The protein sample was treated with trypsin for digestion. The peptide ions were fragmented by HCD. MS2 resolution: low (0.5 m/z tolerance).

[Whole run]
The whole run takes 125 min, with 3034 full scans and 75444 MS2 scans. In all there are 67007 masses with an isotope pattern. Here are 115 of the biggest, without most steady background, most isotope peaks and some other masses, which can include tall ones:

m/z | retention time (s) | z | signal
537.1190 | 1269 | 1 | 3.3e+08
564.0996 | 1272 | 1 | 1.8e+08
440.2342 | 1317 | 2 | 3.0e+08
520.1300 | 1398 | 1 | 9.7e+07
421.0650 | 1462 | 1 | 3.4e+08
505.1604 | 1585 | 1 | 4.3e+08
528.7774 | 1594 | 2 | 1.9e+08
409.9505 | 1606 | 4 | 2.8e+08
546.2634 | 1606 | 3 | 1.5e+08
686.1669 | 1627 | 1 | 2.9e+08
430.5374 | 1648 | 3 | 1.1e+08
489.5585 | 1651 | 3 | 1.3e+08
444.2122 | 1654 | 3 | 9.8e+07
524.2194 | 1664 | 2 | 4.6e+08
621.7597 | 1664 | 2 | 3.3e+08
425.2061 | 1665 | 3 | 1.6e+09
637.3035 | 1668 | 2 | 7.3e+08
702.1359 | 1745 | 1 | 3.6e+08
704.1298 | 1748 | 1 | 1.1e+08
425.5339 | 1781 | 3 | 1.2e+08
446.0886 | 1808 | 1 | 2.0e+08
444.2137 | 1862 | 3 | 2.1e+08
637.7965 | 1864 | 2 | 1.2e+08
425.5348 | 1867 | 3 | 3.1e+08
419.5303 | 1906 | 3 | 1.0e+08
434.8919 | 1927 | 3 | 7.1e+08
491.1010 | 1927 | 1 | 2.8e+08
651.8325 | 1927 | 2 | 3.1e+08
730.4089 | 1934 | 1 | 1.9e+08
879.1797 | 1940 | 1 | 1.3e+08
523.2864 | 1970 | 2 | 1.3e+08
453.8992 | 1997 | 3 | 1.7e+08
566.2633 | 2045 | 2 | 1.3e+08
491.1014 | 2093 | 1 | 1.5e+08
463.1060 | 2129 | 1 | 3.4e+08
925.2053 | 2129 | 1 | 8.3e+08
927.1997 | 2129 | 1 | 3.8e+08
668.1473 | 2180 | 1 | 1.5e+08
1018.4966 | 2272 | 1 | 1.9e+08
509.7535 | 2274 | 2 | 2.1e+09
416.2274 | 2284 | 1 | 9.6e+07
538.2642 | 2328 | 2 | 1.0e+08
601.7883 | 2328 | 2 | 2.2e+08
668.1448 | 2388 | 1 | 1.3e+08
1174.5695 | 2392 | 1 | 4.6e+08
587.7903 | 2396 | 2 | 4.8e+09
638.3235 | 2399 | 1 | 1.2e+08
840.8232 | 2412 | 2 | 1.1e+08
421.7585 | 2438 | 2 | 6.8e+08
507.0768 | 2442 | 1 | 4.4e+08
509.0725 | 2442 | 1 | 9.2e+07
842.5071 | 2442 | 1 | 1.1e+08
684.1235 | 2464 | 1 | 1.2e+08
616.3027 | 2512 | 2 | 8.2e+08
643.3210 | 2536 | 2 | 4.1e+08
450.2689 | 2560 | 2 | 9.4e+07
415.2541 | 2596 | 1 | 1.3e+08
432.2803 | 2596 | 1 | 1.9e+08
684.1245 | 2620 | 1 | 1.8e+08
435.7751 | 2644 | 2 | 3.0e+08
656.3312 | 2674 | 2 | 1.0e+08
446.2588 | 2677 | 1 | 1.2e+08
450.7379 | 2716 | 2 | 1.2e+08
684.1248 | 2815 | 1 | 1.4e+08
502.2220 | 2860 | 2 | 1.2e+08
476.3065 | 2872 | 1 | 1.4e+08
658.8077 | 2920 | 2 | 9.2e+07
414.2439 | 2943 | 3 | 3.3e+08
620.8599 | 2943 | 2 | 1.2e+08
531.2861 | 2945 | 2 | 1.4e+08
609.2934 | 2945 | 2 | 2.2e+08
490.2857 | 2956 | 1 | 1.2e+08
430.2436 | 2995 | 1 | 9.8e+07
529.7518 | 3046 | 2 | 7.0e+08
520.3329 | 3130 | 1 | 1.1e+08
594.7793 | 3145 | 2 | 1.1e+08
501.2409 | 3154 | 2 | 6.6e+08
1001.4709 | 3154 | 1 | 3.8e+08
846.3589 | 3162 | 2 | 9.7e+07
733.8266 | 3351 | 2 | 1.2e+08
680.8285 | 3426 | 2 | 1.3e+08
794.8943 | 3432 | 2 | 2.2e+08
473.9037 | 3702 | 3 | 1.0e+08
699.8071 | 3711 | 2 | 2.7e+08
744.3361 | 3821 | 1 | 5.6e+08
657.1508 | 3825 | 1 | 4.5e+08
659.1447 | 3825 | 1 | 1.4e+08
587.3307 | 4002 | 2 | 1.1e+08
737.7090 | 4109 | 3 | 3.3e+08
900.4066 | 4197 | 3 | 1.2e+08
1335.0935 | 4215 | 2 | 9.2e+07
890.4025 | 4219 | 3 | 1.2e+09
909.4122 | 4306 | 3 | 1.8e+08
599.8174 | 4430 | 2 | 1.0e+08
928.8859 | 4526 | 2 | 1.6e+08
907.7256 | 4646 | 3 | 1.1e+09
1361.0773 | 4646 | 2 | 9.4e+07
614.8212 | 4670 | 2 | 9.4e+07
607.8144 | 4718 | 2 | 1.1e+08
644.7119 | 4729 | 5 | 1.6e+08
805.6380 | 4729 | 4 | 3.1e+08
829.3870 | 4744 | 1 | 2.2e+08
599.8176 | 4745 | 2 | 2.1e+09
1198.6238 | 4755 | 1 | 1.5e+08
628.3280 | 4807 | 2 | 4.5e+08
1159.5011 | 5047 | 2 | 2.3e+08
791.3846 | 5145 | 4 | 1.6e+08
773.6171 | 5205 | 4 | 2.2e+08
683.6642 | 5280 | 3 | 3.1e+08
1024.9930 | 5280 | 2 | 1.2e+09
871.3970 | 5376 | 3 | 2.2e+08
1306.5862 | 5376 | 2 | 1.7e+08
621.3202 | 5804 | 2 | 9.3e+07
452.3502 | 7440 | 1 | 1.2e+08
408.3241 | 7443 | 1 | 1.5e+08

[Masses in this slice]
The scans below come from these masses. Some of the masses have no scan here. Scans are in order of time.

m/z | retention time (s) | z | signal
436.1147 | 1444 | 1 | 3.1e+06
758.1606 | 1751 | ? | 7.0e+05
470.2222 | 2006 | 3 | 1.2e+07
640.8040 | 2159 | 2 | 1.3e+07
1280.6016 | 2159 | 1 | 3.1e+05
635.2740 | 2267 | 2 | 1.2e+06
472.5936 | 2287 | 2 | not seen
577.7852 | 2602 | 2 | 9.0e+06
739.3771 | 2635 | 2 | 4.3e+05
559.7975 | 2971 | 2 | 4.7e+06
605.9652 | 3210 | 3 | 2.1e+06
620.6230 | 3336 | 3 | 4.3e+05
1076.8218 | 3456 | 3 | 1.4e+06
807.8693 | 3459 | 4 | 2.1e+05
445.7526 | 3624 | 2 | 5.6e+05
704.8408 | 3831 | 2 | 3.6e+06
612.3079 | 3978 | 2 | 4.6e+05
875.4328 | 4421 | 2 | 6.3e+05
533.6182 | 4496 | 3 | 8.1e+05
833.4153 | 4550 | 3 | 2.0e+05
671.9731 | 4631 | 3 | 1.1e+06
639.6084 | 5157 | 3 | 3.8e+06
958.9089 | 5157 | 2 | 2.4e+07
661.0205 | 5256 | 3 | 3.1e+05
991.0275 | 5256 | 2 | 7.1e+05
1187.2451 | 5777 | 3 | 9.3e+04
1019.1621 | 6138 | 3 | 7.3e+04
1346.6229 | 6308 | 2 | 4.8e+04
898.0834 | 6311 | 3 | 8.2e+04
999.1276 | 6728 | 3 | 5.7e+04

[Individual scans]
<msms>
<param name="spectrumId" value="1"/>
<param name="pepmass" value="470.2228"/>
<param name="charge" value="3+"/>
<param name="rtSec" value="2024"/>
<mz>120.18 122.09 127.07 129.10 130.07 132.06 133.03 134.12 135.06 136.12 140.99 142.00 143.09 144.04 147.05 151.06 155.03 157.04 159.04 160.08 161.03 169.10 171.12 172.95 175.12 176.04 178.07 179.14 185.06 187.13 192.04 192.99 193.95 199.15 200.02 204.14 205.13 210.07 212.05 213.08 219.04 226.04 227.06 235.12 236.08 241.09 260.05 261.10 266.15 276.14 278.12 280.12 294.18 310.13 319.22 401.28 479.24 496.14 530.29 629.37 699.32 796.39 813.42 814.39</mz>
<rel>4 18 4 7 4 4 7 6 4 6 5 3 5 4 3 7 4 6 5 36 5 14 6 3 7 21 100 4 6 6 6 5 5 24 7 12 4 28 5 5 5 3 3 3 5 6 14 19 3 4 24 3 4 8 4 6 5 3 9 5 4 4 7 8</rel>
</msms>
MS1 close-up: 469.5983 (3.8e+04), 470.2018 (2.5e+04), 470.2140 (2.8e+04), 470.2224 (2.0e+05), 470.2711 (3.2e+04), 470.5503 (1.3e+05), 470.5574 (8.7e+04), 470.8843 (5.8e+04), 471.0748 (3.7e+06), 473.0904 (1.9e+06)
Best candidate: no reliable match

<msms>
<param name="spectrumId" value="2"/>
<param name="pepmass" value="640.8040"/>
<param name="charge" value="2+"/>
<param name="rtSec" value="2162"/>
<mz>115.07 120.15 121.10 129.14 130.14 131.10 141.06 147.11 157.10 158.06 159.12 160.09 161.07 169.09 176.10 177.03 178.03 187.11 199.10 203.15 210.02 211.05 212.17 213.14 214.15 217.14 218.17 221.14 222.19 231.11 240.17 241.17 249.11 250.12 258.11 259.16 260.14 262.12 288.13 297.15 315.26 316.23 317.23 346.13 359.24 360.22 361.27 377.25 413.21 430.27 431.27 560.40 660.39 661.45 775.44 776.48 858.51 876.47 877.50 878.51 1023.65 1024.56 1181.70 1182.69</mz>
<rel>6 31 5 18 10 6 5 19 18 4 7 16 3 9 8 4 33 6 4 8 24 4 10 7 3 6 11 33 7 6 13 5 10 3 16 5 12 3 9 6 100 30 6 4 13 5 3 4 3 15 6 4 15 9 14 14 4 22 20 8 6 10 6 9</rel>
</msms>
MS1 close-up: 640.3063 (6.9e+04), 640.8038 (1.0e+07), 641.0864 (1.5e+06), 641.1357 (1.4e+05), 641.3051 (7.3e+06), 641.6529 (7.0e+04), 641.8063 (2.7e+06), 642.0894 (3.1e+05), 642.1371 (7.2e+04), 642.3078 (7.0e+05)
Best candidate: VGTFTDTEDPAK
Match confidence: confident
Fragment matches: imm F = 120.15 | a2 or y1-H2O = 129.14 | y1 = 147.11 | b2 = 157.10 | y2 = 218.17 | b3-H2O = 240.17 | b3 = 258.11 | y3-H2O = 297.15 | y3 = 315.26 | a4 = 377.25 | y4-NH3 = 413.21 | y4 = 430.27 | y6 = 660.39 | y7 = 775.44 | y8-H2O = 858.51 | y8 = 876.47 | y11 = 1181.70

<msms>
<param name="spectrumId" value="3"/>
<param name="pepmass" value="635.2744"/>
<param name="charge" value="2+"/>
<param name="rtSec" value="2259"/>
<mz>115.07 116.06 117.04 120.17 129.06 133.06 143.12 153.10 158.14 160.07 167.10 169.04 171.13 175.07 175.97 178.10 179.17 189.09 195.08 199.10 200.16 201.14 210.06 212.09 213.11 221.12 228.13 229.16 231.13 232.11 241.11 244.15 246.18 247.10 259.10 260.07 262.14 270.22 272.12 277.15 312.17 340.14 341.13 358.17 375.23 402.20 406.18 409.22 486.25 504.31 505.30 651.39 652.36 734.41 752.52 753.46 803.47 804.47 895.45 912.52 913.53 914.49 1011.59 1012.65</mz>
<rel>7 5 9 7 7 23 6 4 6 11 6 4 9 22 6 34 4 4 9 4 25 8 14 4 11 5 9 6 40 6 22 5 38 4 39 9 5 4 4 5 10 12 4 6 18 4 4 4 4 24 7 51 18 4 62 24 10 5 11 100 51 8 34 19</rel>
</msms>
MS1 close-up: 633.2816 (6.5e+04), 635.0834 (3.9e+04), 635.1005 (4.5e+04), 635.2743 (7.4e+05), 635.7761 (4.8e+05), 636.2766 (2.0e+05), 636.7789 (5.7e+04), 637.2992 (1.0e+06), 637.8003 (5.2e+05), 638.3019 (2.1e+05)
Best candidate: EEVC[Carbamidomethyl]TFEEAR
Match confidence: confident
Fragment matches: imm F = 120.17 | y1-NH3 = 158.14 | y1 = 175.07 | y2-H2O = 228.13 | a2 = 231.13 | b2-H2O = 241.11 | y2 = 246.18 | b2 = 259.10 | b3-H2O = 340.14 | y3 = 375.23 | y4-H2O = 486.25 | y4 = 504.31 | y4 isotope = 505.30 | y5 = 651.39 | y5 isotope = 652.36 | y6-H2O = 734.41 | y6 = 752.52 | y6 isotope = 753.46 | b7 = 895.45 | y7 = 912.52 | y7 isotope = 913.53 | y8 = 1011.59 | y8 isotope = 1012.65

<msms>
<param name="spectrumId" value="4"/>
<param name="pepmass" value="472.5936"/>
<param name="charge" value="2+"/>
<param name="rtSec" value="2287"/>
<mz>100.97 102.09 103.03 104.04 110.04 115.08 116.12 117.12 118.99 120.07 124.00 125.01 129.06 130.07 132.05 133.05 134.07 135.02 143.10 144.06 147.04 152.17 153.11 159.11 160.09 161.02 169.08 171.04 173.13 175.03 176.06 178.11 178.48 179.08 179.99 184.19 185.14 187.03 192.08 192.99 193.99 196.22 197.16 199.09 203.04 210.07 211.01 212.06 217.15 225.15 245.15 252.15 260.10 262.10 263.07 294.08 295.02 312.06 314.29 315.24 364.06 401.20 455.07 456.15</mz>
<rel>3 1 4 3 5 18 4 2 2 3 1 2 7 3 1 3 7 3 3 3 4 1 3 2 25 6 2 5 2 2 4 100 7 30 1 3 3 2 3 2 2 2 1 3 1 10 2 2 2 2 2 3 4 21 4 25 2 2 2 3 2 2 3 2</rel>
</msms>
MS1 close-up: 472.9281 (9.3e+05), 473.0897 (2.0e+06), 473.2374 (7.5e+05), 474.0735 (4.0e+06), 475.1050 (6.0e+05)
Best candidate: no reliable match

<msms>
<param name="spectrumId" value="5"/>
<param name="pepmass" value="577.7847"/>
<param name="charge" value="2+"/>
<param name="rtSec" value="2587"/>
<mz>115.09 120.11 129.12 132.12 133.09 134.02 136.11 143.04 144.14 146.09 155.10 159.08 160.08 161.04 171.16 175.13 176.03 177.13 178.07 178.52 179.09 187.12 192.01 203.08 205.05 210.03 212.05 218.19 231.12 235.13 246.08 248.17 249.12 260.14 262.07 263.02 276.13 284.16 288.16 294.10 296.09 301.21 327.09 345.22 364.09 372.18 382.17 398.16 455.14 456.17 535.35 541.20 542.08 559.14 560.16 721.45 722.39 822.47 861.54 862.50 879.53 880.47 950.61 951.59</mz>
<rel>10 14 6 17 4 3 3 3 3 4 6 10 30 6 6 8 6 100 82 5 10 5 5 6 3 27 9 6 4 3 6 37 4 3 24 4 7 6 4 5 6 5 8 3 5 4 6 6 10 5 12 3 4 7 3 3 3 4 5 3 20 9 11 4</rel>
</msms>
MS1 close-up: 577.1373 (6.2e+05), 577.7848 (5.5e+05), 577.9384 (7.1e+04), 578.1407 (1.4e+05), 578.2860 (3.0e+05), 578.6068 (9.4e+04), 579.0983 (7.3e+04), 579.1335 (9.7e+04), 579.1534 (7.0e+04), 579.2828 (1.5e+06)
Best candidate: KFGDSNTVMR
Match confidence: tentative
Fragment matches: imm F = 120.11 | y1 = 175.13 | a2 = 248.17 | b2 = 276.13 | y2-H2O = 288.16 | b5 = 535.35 | y7 = 822.47 | y8-H2O = 861.54 | y8 = 879.53 | y8 isotope = 880.47

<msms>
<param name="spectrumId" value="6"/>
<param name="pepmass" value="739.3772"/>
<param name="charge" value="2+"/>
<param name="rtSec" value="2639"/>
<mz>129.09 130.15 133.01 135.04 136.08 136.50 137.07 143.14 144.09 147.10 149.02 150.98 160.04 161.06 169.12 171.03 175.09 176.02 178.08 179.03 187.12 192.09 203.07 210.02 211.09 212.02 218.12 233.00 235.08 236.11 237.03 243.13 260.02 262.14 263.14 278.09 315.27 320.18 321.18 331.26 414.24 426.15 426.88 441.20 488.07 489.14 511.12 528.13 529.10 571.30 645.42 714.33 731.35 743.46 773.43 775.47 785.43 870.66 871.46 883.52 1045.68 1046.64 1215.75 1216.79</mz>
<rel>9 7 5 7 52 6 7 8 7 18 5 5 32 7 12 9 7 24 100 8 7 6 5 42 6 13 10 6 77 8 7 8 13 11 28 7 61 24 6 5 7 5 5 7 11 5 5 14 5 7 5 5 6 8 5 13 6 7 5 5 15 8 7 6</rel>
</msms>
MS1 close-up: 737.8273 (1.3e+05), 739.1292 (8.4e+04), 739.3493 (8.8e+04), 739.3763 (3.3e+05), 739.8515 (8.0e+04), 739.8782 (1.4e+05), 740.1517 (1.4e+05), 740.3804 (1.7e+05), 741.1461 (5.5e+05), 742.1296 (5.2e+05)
Best candidate: YVGLSANQC[Carbamidomethyl]AVPAK
Match confidence: confident
Fragment matches: y1-H2O = 129.09 | y1 = 147.10 | y2 = 218.12 | a2 = 235.08 | b2 = 263.14 | y3 = 315.27 | b3 = 320.18 | y4 = 414.24 | y6 = 645.42 | y7 = 773.43 | y10 = 1045.68 | y10 isotope = 1046.64 | y12 = 1215.75 | y12 isotope = 1216.79

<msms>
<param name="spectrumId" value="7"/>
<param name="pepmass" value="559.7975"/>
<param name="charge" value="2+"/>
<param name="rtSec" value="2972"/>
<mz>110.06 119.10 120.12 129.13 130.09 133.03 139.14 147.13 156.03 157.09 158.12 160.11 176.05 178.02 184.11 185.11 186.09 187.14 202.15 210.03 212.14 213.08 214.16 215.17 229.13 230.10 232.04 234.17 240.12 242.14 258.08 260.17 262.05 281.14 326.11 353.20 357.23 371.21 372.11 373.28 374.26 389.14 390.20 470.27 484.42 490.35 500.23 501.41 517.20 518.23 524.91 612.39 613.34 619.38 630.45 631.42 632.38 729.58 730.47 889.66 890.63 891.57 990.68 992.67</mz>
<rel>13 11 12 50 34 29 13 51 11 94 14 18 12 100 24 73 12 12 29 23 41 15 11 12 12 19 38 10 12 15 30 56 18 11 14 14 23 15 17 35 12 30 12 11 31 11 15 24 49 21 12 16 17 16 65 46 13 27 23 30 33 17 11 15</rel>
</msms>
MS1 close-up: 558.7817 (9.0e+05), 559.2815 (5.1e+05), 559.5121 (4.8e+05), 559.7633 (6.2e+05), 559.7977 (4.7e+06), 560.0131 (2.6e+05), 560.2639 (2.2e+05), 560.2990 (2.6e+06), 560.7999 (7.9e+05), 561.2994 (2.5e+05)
Best candidate: [Carbamidomethyl]-ATC[Carbamidomethyl]VEQILK
Match confidence: leaning
Fragment matches: b1 = 129.13 | y1 = 147.13 | a2 = 202.15 | b2-H2O = 212.14 | b2 = 230.10 | y2 = 260.17 | b3-H2O = 372.11 | y3 = 373.28 | y3 isotope = 374.26 | y4 = 501.41 | y5-H2O = 612.39 | y5 = 630.45 | y6 = 729.58 | y7 = 889.66 | y8 = 990.68

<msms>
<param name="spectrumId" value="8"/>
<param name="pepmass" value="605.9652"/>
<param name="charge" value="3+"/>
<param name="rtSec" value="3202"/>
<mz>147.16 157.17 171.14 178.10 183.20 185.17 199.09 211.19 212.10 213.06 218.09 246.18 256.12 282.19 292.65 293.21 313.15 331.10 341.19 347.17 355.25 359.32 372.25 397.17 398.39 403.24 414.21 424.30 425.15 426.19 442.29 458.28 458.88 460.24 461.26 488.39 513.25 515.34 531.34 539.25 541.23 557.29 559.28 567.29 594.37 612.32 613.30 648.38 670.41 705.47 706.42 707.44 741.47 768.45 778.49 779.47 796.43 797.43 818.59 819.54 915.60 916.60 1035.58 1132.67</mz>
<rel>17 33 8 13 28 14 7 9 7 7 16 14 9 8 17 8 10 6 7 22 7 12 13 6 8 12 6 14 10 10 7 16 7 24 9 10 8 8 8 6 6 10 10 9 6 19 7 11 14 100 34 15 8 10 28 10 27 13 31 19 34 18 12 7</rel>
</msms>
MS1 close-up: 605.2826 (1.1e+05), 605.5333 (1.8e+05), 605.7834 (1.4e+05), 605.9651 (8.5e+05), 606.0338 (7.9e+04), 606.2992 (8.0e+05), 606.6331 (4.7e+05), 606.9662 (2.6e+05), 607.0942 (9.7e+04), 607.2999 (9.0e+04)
Best candidate: no confident match

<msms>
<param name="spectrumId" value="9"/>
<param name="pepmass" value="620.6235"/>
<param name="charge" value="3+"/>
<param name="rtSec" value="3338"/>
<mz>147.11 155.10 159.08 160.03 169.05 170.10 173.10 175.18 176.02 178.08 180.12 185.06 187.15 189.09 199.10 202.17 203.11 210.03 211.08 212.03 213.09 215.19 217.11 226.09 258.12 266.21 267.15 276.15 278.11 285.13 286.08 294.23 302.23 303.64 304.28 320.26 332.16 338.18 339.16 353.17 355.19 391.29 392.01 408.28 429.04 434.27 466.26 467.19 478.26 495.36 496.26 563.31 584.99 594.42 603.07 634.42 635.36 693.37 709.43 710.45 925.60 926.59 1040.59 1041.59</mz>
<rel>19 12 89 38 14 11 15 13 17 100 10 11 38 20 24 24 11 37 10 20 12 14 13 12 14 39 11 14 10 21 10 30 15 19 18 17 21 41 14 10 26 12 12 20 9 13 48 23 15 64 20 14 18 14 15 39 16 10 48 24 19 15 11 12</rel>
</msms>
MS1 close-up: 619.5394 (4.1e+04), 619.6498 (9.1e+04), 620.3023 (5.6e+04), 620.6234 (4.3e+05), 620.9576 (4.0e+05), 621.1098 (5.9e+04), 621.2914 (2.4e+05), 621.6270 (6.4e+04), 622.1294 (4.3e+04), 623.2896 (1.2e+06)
Best candidate: SIHQPAWDSEDVSNFK
Match confidence: confident
Fragment matches: y1 = 147.11 | imm W = 159.08 | a2 = 173.10 | y2 = 294.23 | b3-H2O = 320.26 | b3 = 338.18 | y6(2+) = 355.19 | y3-NH3 = 391.29 | y3 = 408.28 | b4 = 466.26 | y4-NH3 = 478.26 | y4 = 495.36 | y4 isotope = 496.26 | b5 = 563.31 | y5 = 594.42 | b6 = 634.42 | b6 isotope = 635.36 | y6 = 709.43 | y6 isotope = 710.45 | y8 = 925.60 | y8 isotope = 926.59 | y9 = 1040.59

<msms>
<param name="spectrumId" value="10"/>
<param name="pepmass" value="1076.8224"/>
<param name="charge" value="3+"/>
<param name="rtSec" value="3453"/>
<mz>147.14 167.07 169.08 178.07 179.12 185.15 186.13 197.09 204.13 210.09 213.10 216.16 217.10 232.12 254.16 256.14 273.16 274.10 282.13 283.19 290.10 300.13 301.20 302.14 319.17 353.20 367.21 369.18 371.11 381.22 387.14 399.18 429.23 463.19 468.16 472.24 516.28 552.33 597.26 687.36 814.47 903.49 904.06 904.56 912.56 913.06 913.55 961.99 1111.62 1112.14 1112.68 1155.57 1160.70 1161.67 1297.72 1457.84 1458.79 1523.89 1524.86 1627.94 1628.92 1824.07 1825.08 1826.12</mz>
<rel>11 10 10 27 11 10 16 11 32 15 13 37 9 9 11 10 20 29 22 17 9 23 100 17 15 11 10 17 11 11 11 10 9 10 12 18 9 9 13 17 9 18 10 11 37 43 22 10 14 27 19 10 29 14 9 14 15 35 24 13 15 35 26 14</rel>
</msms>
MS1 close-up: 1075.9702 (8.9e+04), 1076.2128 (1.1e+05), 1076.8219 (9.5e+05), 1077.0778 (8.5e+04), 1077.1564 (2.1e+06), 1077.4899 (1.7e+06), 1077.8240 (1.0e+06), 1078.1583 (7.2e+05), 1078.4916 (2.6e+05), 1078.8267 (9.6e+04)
Best candidate: SQGSSC[Carbamidomethyl]ALESPDSVPVGIC[Carbamidomethyl]HGSLSESQGNPGK
Match confidence: confident
Fragment matches: y1 = 147.14 | y2-H2O = 186.13 | y2 = 204.13 | b2 = 216.16 | b3-NH3 = 256.14 | b3 = 273.16 | y3 = 301.20 | b5-H2O = 429.23 | y5 = 472.24 | y11(2+) = 552.33 | y7 = 687.36 | y16(2+) = 814.47 | y9 = 903.49 | y18(2+) = 912.56 | y19(2+) = 961.99 | y22(2+) = 1111.62 | y12 = 1160.70 | y12 isotope = 1161.67 | y13 = 1297.72 | y18 = 1824.07 | y18 isotope = 1825.08

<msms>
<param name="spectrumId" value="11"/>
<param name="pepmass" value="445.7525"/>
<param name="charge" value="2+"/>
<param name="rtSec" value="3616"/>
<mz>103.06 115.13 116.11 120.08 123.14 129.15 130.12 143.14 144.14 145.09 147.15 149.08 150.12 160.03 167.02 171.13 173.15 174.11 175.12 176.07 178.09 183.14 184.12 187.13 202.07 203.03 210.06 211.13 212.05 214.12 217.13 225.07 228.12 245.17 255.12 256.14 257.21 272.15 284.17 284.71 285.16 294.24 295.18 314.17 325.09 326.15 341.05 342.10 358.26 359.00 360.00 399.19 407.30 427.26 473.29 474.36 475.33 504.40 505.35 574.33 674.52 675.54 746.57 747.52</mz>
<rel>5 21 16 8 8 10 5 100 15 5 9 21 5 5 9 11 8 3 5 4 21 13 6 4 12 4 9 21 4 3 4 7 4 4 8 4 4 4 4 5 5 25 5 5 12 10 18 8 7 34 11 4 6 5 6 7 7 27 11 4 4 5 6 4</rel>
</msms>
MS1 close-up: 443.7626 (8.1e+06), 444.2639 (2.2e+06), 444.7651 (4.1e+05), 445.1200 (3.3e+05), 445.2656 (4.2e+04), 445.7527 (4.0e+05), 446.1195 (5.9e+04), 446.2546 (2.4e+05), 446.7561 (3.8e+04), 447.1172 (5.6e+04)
Best candidate: GITDPLFK
Match confidence: confident
Fragment matches: imm F = 120.08 | y1-H2O = 129.15 | a2 = 143.14 | y1 = 147.15 | b2 = 171.13 | b3 = 272.15 | y2 = 294.24 | y3 = 407.30 | y4 = 504.40 | y4 isotope = 505.35

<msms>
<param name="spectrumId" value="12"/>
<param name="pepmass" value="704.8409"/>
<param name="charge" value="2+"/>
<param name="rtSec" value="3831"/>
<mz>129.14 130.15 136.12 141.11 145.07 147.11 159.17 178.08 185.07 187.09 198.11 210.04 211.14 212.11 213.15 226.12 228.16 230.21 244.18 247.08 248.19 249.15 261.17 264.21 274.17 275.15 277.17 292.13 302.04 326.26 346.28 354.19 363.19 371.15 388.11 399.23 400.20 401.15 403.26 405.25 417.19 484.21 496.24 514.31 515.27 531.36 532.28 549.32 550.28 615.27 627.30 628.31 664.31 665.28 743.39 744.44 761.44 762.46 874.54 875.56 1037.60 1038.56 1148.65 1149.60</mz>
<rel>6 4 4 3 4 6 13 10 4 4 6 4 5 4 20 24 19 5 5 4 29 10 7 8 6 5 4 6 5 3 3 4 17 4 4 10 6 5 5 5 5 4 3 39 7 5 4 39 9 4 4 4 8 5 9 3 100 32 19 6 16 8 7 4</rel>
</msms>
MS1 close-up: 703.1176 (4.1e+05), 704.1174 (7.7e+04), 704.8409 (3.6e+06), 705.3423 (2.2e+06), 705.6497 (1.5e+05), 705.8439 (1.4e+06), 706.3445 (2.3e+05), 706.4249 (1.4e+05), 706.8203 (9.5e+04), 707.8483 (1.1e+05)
Best candidate: GSVQYLPDWDTK
Match confidence: confident
Fragment matches: y1-H2O = 129.14 | imm Y = 136.12 | b2 = 145.07 | y1 = 147.11 | imm W = 159.17 | b3-H2O = 226.12 | y2-H2O = 230.21 | b3 = 244.18 | y2 = 248.19 | y3-NH3 = 346.28 | b4-H2O = 354.19 | y3 = 363.19 | y4-H2O = 531.36 | y4 = 549.32 | y4 isotope = 550.28 | y5 = 664.31 | y5 isotope = 665.28 | y6-H2O = 743.39 | y6 = 761.44 | y6 isotope = 762.46 | y7 = 874.54 | y7 isotope = 875.56 | y8 = 1037.60 | y8 isotope = 1038.56 | y9-NH3 = 1148.65 | y9-NH3 isotope = 1149.60

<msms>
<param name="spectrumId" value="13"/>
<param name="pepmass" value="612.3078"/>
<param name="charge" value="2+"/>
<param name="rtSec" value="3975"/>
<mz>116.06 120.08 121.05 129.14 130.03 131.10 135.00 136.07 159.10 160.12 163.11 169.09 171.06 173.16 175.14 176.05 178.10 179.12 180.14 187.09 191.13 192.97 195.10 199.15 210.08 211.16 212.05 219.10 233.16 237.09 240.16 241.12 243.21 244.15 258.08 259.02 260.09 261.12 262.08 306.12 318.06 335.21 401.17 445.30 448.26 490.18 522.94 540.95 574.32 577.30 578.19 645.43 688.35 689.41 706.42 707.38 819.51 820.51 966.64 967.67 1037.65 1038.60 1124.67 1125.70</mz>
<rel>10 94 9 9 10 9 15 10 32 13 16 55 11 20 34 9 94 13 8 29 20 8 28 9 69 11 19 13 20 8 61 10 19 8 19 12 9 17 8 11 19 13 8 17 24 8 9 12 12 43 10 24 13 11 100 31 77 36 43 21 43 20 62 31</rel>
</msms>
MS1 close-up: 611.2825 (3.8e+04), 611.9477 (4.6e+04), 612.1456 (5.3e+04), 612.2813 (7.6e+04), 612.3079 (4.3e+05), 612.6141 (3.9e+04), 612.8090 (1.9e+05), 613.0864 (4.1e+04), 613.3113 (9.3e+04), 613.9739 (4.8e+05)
Best candidate: VSAFLEEIC[Carbamidomethyl]R
Match confidence: confident
Fragment matches: imm F = 120.08 | a2 = 159.10 | b2-H2O = 169.09 | y1 = 175.14 | b2 = 187.09 | b3-H2O = 240.16 | b3 = 258.08 | y2 = 335.21 | y3 = 448.26 | a5 = 490.18 | y4 = 577.30 | y4 isotope = 578.19 | y5-H2O = 688.35 | y5 = 706.42 | y5 isotope = 707.38 | y6 = 819.51 | y6 isotope = 820.51 | y7 = 966.64 | y7 isotope = 967.67 | y8 = 1037.65 | y8 isotope = 1038.60 | y9 = 1124.67 | y9 isotope = 1125.70

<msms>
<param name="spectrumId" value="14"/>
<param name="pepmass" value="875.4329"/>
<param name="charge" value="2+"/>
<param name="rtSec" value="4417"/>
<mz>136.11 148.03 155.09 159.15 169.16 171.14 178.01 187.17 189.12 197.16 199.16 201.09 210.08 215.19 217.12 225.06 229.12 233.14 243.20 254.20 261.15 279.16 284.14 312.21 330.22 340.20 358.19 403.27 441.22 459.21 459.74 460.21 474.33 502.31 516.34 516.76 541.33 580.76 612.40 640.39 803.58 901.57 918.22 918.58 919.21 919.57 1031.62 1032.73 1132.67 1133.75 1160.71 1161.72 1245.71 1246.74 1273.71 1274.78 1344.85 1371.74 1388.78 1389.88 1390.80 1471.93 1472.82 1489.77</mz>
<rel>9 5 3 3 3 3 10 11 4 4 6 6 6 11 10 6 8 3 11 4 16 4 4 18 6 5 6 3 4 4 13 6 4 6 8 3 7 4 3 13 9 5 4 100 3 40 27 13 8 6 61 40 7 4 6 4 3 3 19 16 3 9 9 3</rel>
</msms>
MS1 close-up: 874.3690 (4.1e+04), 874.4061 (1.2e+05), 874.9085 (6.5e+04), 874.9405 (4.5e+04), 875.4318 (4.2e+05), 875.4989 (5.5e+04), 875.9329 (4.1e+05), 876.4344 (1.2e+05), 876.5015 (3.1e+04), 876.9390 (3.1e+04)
Best candidate: RPTGEVYDIEIDTLE
Match confidence: confident
Fragment matches: imm Y = 136.11 | y1 = 148.03 | y2-H2O = 243.20 | b2 = 254.20 | y2 = 261.15 | b8(2+) = 459.74 | b9(2+) = 516.34 | b5 = 541.33 | a6 = 612.40 | b6 = 640.39 | b7 = 803.58 | b8-NH3 = 901.57 | b8 = 918.58 | b9 = 1031.62 | b9 isotope = 1032.73 | a10 = 1132.67 | b10 = 1160.71 | b10 isotope = 1161.72 | a11 = 1245.71 | b11 = 1273.71 | b11 isotope = 1274.78 | b12-NH3 = 1371.74 | b12 = 1388.78 | b12 isotope = 1389.88 | b13-H2O = 1471.93 | b13 = 1489.77

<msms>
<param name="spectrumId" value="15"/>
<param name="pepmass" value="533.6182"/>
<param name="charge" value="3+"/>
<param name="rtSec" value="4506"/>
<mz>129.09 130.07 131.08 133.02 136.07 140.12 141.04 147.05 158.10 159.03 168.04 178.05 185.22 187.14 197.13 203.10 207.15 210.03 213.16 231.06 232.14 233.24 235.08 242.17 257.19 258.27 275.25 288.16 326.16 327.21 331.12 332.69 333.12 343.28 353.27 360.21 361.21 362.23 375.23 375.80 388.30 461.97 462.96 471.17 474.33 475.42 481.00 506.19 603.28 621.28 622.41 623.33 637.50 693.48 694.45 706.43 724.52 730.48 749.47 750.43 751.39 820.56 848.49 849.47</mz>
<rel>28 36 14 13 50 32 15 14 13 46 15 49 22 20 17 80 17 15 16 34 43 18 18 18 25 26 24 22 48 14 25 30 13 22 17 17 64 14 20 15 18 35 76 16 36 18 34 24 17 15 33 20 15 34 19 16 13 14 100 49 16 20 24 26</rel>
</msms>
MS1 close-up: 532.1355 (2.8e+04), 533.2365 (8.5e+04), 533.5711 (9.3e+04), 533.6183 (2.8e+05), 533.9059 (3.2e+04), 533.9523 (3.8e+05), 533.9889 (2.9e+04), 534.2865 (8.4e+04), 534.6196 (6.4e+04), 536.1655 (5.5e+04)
Best candidate: unknown

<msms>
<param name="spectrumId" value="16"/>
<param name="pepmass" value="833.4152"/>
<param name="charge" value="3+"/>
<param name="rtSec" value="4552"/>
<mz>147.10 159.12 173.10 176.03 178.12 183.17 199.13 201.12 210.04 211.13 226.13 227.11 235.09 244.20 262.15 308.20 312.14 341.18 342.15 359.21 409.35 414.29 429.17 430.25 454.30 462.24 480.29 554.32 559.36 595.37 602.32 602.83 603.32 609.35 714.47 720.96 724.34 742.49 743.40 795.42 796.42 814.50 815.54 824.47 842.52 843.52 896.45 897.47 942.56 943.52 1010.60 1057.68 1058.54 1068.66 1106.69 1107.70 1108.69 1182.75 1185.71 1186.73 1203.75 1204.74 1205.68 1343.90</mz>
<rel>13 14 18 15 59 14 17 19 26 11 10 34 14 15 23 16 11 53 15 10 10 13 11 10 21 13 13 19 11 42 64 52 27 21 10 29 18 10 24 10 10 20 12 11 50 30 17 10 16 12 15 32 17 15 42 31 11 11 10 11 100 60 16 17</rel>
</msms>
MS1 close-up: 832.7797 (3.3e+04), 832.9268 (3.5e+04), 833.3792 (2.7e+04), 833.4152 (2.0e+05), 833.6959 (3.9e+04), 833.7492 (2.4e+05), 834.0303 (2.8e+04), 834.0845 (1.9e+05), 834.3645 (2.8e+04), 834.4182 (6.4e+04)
Best candidate: AEIDKDAVPENLPPLTADFAEDK
Match confidence: confident
Fragment matches: y1 = 147.10 | a2 = 173.10 | b2-H2O = 183.17 | b2 = 201.12 | y2-H2O = 244.20 | y2 = 262.15 | b4 = 429.17 | y4 = 462.24 | y11(2+) = 602.32 | y5 = 609.35 | y6 = 724.34 | b7 = 743.40 | y7 = 795.42 | a8 = 814.50 | b8-H2O = 824.47 | b8 = 842.52 | b8 isotope = 843.52 | y8 = 896.45 | y8 isotope = 897.47 | b10 = 1068.66 | y10 = 1106.69 | y10 isotope = 1107.70 | b11 = 1182.75 | y11 = 1203.75 | y11 isotope = 1204.74

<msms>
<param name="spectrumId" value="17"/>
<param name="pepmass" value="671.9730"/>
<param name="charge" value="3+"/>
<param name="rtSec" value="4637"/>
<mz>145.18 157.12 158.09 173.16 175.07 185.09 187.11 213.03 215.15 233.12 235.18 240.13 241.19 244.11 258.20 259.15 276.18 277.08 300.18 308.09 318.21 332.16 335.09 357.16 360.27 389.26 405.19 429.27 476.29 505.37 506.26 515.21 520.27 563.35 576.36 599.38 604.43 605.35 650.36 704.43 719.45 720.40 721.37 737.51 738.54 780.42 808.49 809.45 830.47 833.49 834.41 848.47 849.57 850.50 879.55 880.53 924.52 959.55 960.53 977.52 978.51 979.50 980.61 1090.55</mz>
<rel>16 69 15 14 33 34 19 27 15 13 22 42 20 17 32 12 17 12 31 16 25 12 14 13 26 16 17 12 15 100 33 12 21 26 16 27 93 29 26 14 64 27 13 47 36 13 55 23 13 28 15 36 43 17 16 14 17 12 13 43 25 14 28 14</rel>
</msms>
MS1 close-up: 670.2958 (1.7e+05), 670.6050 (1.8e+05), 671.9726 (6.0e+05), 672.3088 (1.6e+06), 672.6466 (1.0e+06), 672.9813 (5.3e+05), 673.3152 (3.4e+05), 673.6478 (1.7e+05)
Best candidate: EKPDFC[Carbamidomethyl]FLEEDVGIC[Carbamidomethyl]R
Match confidence: confident
Fragment matches: y1-H2O = 157.12 | y1 = 175.07 | b2 = 258.20 | y2-NH3 = 318.21 | y2 = 335.09 | y6(2+) = 360.27 | b6(2+) = 389.26 | y4 = 505.37 | y4 isotope = 506.26 | b5-H2O = 599.38 | y5 = 604.43 | y5 isotope = 605.35 | y6 = 719.45 | y6 isotope = 720.40 | y13(2+) or y7-H2O = 830.47 | y7 = 848.47 | b7 = 924.52 | y8-NH3 = 960.53 | y8 = 977.52 | y8 isotope = 978.51 | y9 = 1090.55

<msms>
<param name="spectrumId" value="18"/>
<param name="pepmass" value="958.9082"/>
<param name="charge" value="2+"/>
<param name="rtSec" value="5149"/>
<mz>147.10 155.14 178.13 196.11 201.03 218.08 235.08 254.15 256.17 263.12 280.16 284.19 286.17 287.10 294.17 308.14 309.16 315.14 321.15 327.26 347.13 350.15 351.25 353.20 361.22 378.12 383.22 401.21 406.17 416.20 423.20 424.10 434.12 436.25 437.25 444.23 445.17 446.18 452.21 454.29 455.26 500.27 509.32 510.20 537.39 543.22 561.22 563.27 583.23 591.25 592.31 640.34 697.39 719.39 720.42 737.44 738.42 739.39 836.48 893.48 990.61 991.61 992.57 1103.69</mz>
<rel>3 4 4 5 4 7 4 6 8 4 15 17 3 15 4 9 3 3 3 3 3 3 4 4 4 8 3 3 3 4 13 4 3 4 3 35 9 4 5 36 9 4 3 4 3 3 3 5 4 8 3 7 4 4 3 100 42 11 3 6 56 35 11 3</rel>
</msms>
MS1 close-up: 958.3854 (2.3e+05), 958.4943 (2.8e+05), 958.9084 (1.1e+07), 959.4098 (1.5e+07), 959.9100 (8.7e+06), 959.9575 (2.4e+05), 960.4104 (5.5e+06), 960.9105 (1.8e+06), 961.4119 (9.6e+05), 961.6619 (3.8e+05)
Best candidate: GC[Carbamidomethyl]C[Carbamidomethyl]FDSSIPGVPWC[Carbamidomethyl]FK
Match confidence: confident
Fragment matches: y1 = 147.10 | b2 = 218.08 | y2 = 294.17 | a3 = 350.15 | b3 = 378.12 | y3-H2O = 436.25 | y3 = 454.29 | y3 isotope = 455.26 | y4 = 640.34 | y5-H2O = 719.39 | y5 = 737.44 | y5 isotope = 738.42 | y6 = 836.48 | y7 = 893.48 | y8 = 990.61 | y8 isotope = 991.61 | y9 = 1103.69

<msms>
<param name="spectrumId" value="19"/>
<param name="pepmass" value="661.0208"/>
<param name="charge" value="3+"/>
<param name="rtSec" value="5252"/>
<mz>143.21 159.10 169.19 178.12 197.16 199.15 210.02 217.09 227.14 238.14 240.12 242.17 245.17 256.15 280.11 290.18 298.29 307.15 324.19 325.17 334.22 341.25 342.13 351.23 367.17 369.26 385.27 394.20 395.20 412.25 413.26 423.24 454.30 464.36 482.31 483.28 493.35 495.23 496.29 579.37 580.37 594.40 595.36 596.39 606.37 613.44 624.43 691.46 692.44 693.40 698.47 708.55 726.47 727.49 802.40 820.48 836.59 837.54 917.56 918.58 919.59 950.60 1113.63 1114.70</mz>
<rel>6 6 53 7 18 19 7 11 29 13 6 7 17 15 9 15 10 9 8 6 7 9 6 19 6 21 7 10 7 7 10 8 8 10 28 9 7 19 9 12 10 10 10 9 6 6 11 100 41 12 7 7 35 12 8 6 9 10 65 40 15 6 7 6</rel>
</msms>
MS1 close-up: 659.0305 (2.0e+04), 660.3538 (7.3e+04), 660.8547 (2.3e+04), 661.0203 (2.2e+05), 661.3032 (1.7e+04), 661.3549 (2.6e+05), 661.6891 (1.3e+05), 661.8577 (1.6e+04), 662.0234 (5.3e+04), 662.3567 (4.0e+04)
Best candidate: AAPASILPFPVPEPVTSC[Carbamidomethyl]K
Match confidence: confident
Fragment matches: b2 = 143.21 | b3 = 240.12 | b6(2+) = 256.15 | y2-NH3 = 290.18 | y2 = 307.15 | y3 = 394.20 | b6-H2O = 493.35 | y4 = 495.23 | y4 isotope = 496.29 | y5 = 594.40 | b7-H2O = 606.37 | b7 = 624.43 | y6 = 691.46 | y6 isotope = 692.44 | y7-H2O = 802.40 | y7 = 820.48 | y8 = 917.56 | y8 isotope = 918.58 | y10 = 1113.63

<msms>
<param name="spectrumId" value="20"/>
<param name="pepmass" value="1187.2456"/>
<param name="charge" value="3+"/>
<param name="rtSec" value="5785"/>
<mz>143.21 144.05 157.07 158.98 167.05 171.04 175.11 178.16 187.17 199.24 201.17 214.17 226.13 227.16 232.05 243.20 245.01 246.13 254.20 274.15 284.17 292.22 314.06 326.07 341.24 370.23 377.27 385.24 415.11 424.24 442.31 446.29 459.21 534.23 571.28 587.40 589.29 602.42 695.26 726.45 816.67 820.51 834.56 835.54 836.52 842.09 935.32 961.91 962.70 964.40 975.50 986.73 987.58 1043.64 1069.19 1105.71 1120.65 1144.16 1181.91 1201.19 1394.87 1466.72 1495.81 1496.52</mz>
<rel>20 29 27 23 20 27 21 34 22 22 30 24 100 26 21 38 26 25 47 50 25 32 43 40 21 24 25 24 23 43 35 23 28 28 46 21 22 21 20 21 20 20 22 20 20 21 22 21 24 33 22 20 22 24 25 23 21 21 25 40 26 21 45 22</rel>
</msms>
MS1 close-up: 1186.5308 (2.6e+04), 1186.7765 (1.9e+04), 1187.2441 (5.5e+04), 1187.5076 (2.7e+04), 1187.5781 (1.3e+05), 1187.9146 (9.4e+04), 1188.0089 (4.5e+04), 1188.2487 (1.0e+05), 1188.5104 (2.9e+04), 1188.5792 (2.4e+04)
Best candidate: RLSTIDESGSILSDISFDKTDESLDWDSSLVK as its M+1 isotope
Match confidence: doubtful
Alternatives: ASSDGEGTMSRPASVDGSPVSPSSSRLHPPLNHSR (doubtful)
Fragment matches (best match): imm W = 158.98 | y3-H2O = 341.24 | y4 = 446.29 | b5 = 571.28 | y7 = 834.56 | y17(2+) = 986.73 | y20(2+) = 1144.16

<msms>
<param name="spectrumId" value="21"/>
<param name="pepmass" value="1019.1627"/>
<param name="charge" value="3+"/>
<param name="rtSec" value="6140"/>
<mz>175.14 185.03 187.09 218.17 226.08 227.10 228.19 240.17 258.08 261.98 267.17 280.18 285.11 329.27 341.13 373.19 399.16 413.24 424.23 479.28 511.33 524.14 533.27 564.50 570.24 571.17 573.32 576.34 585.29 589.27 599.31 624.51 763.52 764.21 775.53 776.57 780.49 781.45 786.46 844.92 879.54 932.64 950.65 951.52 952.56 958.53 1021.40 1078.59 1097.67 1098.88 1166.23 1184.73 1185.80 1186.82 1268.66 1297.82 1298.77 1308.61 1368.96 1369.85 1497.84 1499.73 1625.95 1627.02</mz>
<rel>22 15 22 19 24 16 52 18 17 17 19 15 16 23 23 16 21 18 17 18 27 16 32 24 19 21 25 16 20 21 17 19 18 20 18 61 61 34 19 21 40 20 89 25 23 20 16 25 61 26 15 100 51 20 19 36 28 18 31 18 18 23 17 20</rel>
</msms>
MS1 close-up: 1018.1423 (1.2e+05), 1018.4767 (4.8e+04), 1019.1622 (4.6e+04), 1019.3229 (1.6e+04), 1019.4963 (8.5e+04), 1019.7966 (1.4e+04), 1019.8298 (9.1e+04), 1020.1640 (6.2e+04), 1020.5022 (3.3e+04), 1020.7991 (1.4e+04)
Best candidate: LGGLM[Oxidation]EADVNEEGVQEALSFAVSEFNKR
Match confidence: fairly confident
Fragment matches: y1 = 175.14 | b3 = 228.19 | y4 = 564.50 | b11(2+) = 573.32 | b6-H2O = 599.31 | y6-NH3 = 763.52 | y6 = 780.49 | y6 isotope = 781.45 | y7 = 879.54 | y8-H2O = 932.64 | y8 = 950.65 | y8 isotope = 951.52 | y9 = 1097.67 | y10 = 1184.73 | y10 isotope = 1185.80 | y11 = 1297.82 | y11 isotope = 1298.77 | y12 = 1368.96 | y12 isotope = 1369.85 | y13 = 1497.84 | y14 = 1625.95 | y14 isotope = 1627.02

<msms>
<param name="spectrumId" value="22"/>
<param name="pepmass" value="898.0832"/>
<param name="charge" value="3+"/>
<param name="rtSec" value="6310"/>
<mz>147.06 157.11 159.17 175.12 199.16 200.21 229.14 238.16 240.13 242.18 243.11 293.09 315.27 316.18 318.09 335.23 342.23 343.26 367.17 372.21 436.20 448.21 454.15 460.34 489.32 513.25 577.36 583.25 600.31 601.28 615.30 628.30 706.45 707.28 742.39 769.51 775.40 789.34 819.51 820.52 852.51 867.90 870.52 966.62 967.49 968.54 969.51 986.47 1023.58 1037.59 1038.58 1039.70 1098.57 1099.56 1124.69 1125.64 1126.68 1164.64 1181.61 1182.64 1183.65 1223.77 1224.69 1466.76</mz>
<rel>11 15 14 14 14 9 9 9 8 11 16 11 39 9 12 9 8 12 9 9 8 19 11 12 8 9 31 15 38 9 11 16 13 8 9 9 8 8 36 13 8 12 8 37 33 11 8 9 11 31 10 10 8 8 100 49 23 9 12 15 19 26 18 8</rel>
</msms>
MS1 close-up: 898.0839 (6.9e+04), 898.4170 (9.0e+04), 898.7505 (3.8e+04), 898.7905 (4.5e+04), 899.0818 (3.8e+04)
Compared with scan 13, the neutral mass is about 1468.63 Da heavier. The peaks in common include that scan's y2, y3, y4, y5, y6, y7, y8 and y9.
Best candidate: PTGSEQPAGC[Carbamidomethyl]LENQVSAFLEEIC[Carbamidomethyl]R
Match confidence: confident
Fragment matches: y1-H2O = 157.11 | y1 = 175.12 | b2 = 199.16 | b3-H2O = 238.16 | a4 = 315.27 | y2 = 335.23 | b4 = 343.26 | y3 = 448.21 | b5-H2O = 454.15 | y4 = 577.36 | b6-NH3 = 583.25 | b6 = 600.31 | b6 isotope = 601.28 | y5 = 706.45 | y6 = 819.51 | y6 isotope = 820.52 | y7 = 966.62 | y8 = 1037.59 | y8 isotope = 1038.58 | b11 = 1098.57 | y9 = 1124.69 | y9 isotope = 1125.64 | y10 = 1223.77 | y10 isotope = 1224.69

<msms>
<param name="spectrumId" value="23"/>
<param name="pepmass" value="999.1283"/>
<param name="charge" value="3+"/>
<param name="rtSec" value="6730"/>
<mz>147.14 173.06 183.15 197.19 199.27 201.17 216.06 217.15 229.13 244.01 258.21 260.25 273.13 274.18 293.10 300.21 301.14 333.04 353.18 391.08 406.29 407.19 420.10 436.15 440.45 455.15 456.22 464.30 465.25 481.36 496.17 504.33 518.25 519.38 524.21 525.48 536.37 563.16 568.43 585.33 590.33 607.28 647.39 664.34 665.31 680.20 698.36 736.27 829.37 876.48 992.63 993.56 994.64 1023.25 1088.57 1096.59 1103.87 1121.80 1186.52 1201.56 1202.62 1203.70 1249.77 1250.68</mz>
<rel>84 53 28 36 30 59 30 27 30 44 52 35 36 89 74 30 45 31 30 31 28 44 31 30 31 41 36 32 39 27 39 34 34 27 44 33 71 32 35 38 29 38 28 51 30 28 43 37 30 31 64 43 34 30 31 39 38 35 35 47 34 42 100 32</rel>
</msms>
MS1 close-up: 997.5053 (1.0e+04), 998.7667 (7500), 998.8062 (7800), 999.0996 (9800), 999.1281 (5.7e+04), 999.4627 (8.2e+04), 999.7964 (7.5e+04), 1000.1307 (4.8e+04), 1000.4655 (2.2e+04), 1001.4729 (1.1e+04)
Best candidate: GDQYC[Carbamidomethyl]GDYELFVEAVEQNTLQEFLK
Match confidence: confident
Fragment matches: y1 = 147.14 | b2 = 173.06 | y2 = 260.25 | a3 = 273.13 | b3 = 301.14 | y3 = 407.19 | a4 = 436.15 | b4 = 464.30 | y4 = 536.37 | y5-NH3 = 647.39 | y5 = 664.34 | y8 = 992.63 | y8 isotope = 993.56 | b9 = 1088.57 | y20(2+) = 1186.52 | b10 = 1201.56 | b10 isotope = 1202.62 | y10 = 1249.77 | y10 isotope = 1250.68

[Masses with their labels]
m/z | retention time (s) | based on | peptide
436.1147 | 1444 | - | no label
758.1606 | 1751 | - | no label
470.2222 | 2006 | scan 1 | no label
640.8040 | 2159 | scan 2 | VGTFTDTEDPAK
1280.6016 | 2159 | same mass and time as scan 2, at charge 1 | VGTFTDTEDPAK
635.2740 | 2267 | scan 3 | EEVC[Carbamidomethyl]TFEEAR
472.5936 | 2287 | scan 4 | no label
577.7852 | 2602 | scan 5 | KFGDSNTVMR (only a guess)
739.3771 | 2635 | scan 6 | YVGLSANQC[Carbamidomethyl]AVPAK
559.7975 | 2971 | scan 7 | [Carbamidomethyl]-ATC[Carbamidomethyl]VEQILK (uncertain)
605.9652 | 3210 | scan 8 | no label
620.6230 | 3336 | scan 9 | SIHQPAWDSEDVSNFK
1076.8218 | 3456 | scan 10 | SQGSSC[Carbamidomethyl]ALESPDSVPVGIC[Carbamidomethyl]HGSLSESQGNPGK
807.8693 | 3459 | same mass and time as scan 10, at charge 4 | SQGSSC[Carbamidomethyl]ALESPDSVPVGIC[Carbamidomethyl]HGSLSESQGNPGK
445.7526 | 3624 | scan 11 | GITDPLFK
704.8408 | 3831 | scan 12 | GSVQYLPDWDTK
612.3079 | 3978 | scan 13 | VSAFLEEIC[Carbamidomethyl]R
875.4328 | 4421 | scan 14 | RPTGEVYDIEIDTLE
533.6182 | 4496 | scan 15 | no label
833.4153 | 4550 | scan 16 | AEIDKDAVPENLPPLTADFAEDK
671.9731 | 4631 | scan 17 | EKPDFC[Carbamidomethyl]FLEEDVGIC[Carbamidomethyl]R
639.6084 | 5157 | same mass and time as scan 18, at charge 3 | GC[Carbamidomethyl]C[Carbamidomethyl]FDSSIPGVPWC[Carbamidomethyl]FK
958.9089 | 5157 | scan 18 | GC[Carbamidomethyl]C[Carbamidomethyl]FDSSIPGVPWC[Carbamidomethyl]FK
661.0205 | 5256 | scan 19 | AAPASILPFPVPEPVTSC[Carbamidomethyl]K
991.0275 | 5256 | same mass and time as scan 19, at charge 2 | AAPASILPFPVPEPVTSC[Carbamidomethyl]K
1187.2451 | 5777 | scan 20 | RLSTIDESGSILSDISFDKTDESLDWDSSLVK as its M+1 isotope (only a guess)
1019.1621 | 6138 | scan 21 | LGGLM[Oxidation]EADVNEEGVQEALSFAVSEFNKR
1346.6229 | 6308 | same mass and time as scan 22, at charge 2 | PTGSEQPAGC[Carbamidomethyl]LENQVSAFLEEIC[Carbamidomethyl]R
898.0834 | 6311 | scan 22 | PTGSEQPAGC[Carbamidomethyl]LENQVSAFLEEIC[Carbamidomethyl]R
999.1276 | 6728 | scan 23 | GDQYC[Carbamidomethyl]GDYELFVEAVEQNTLQEFLK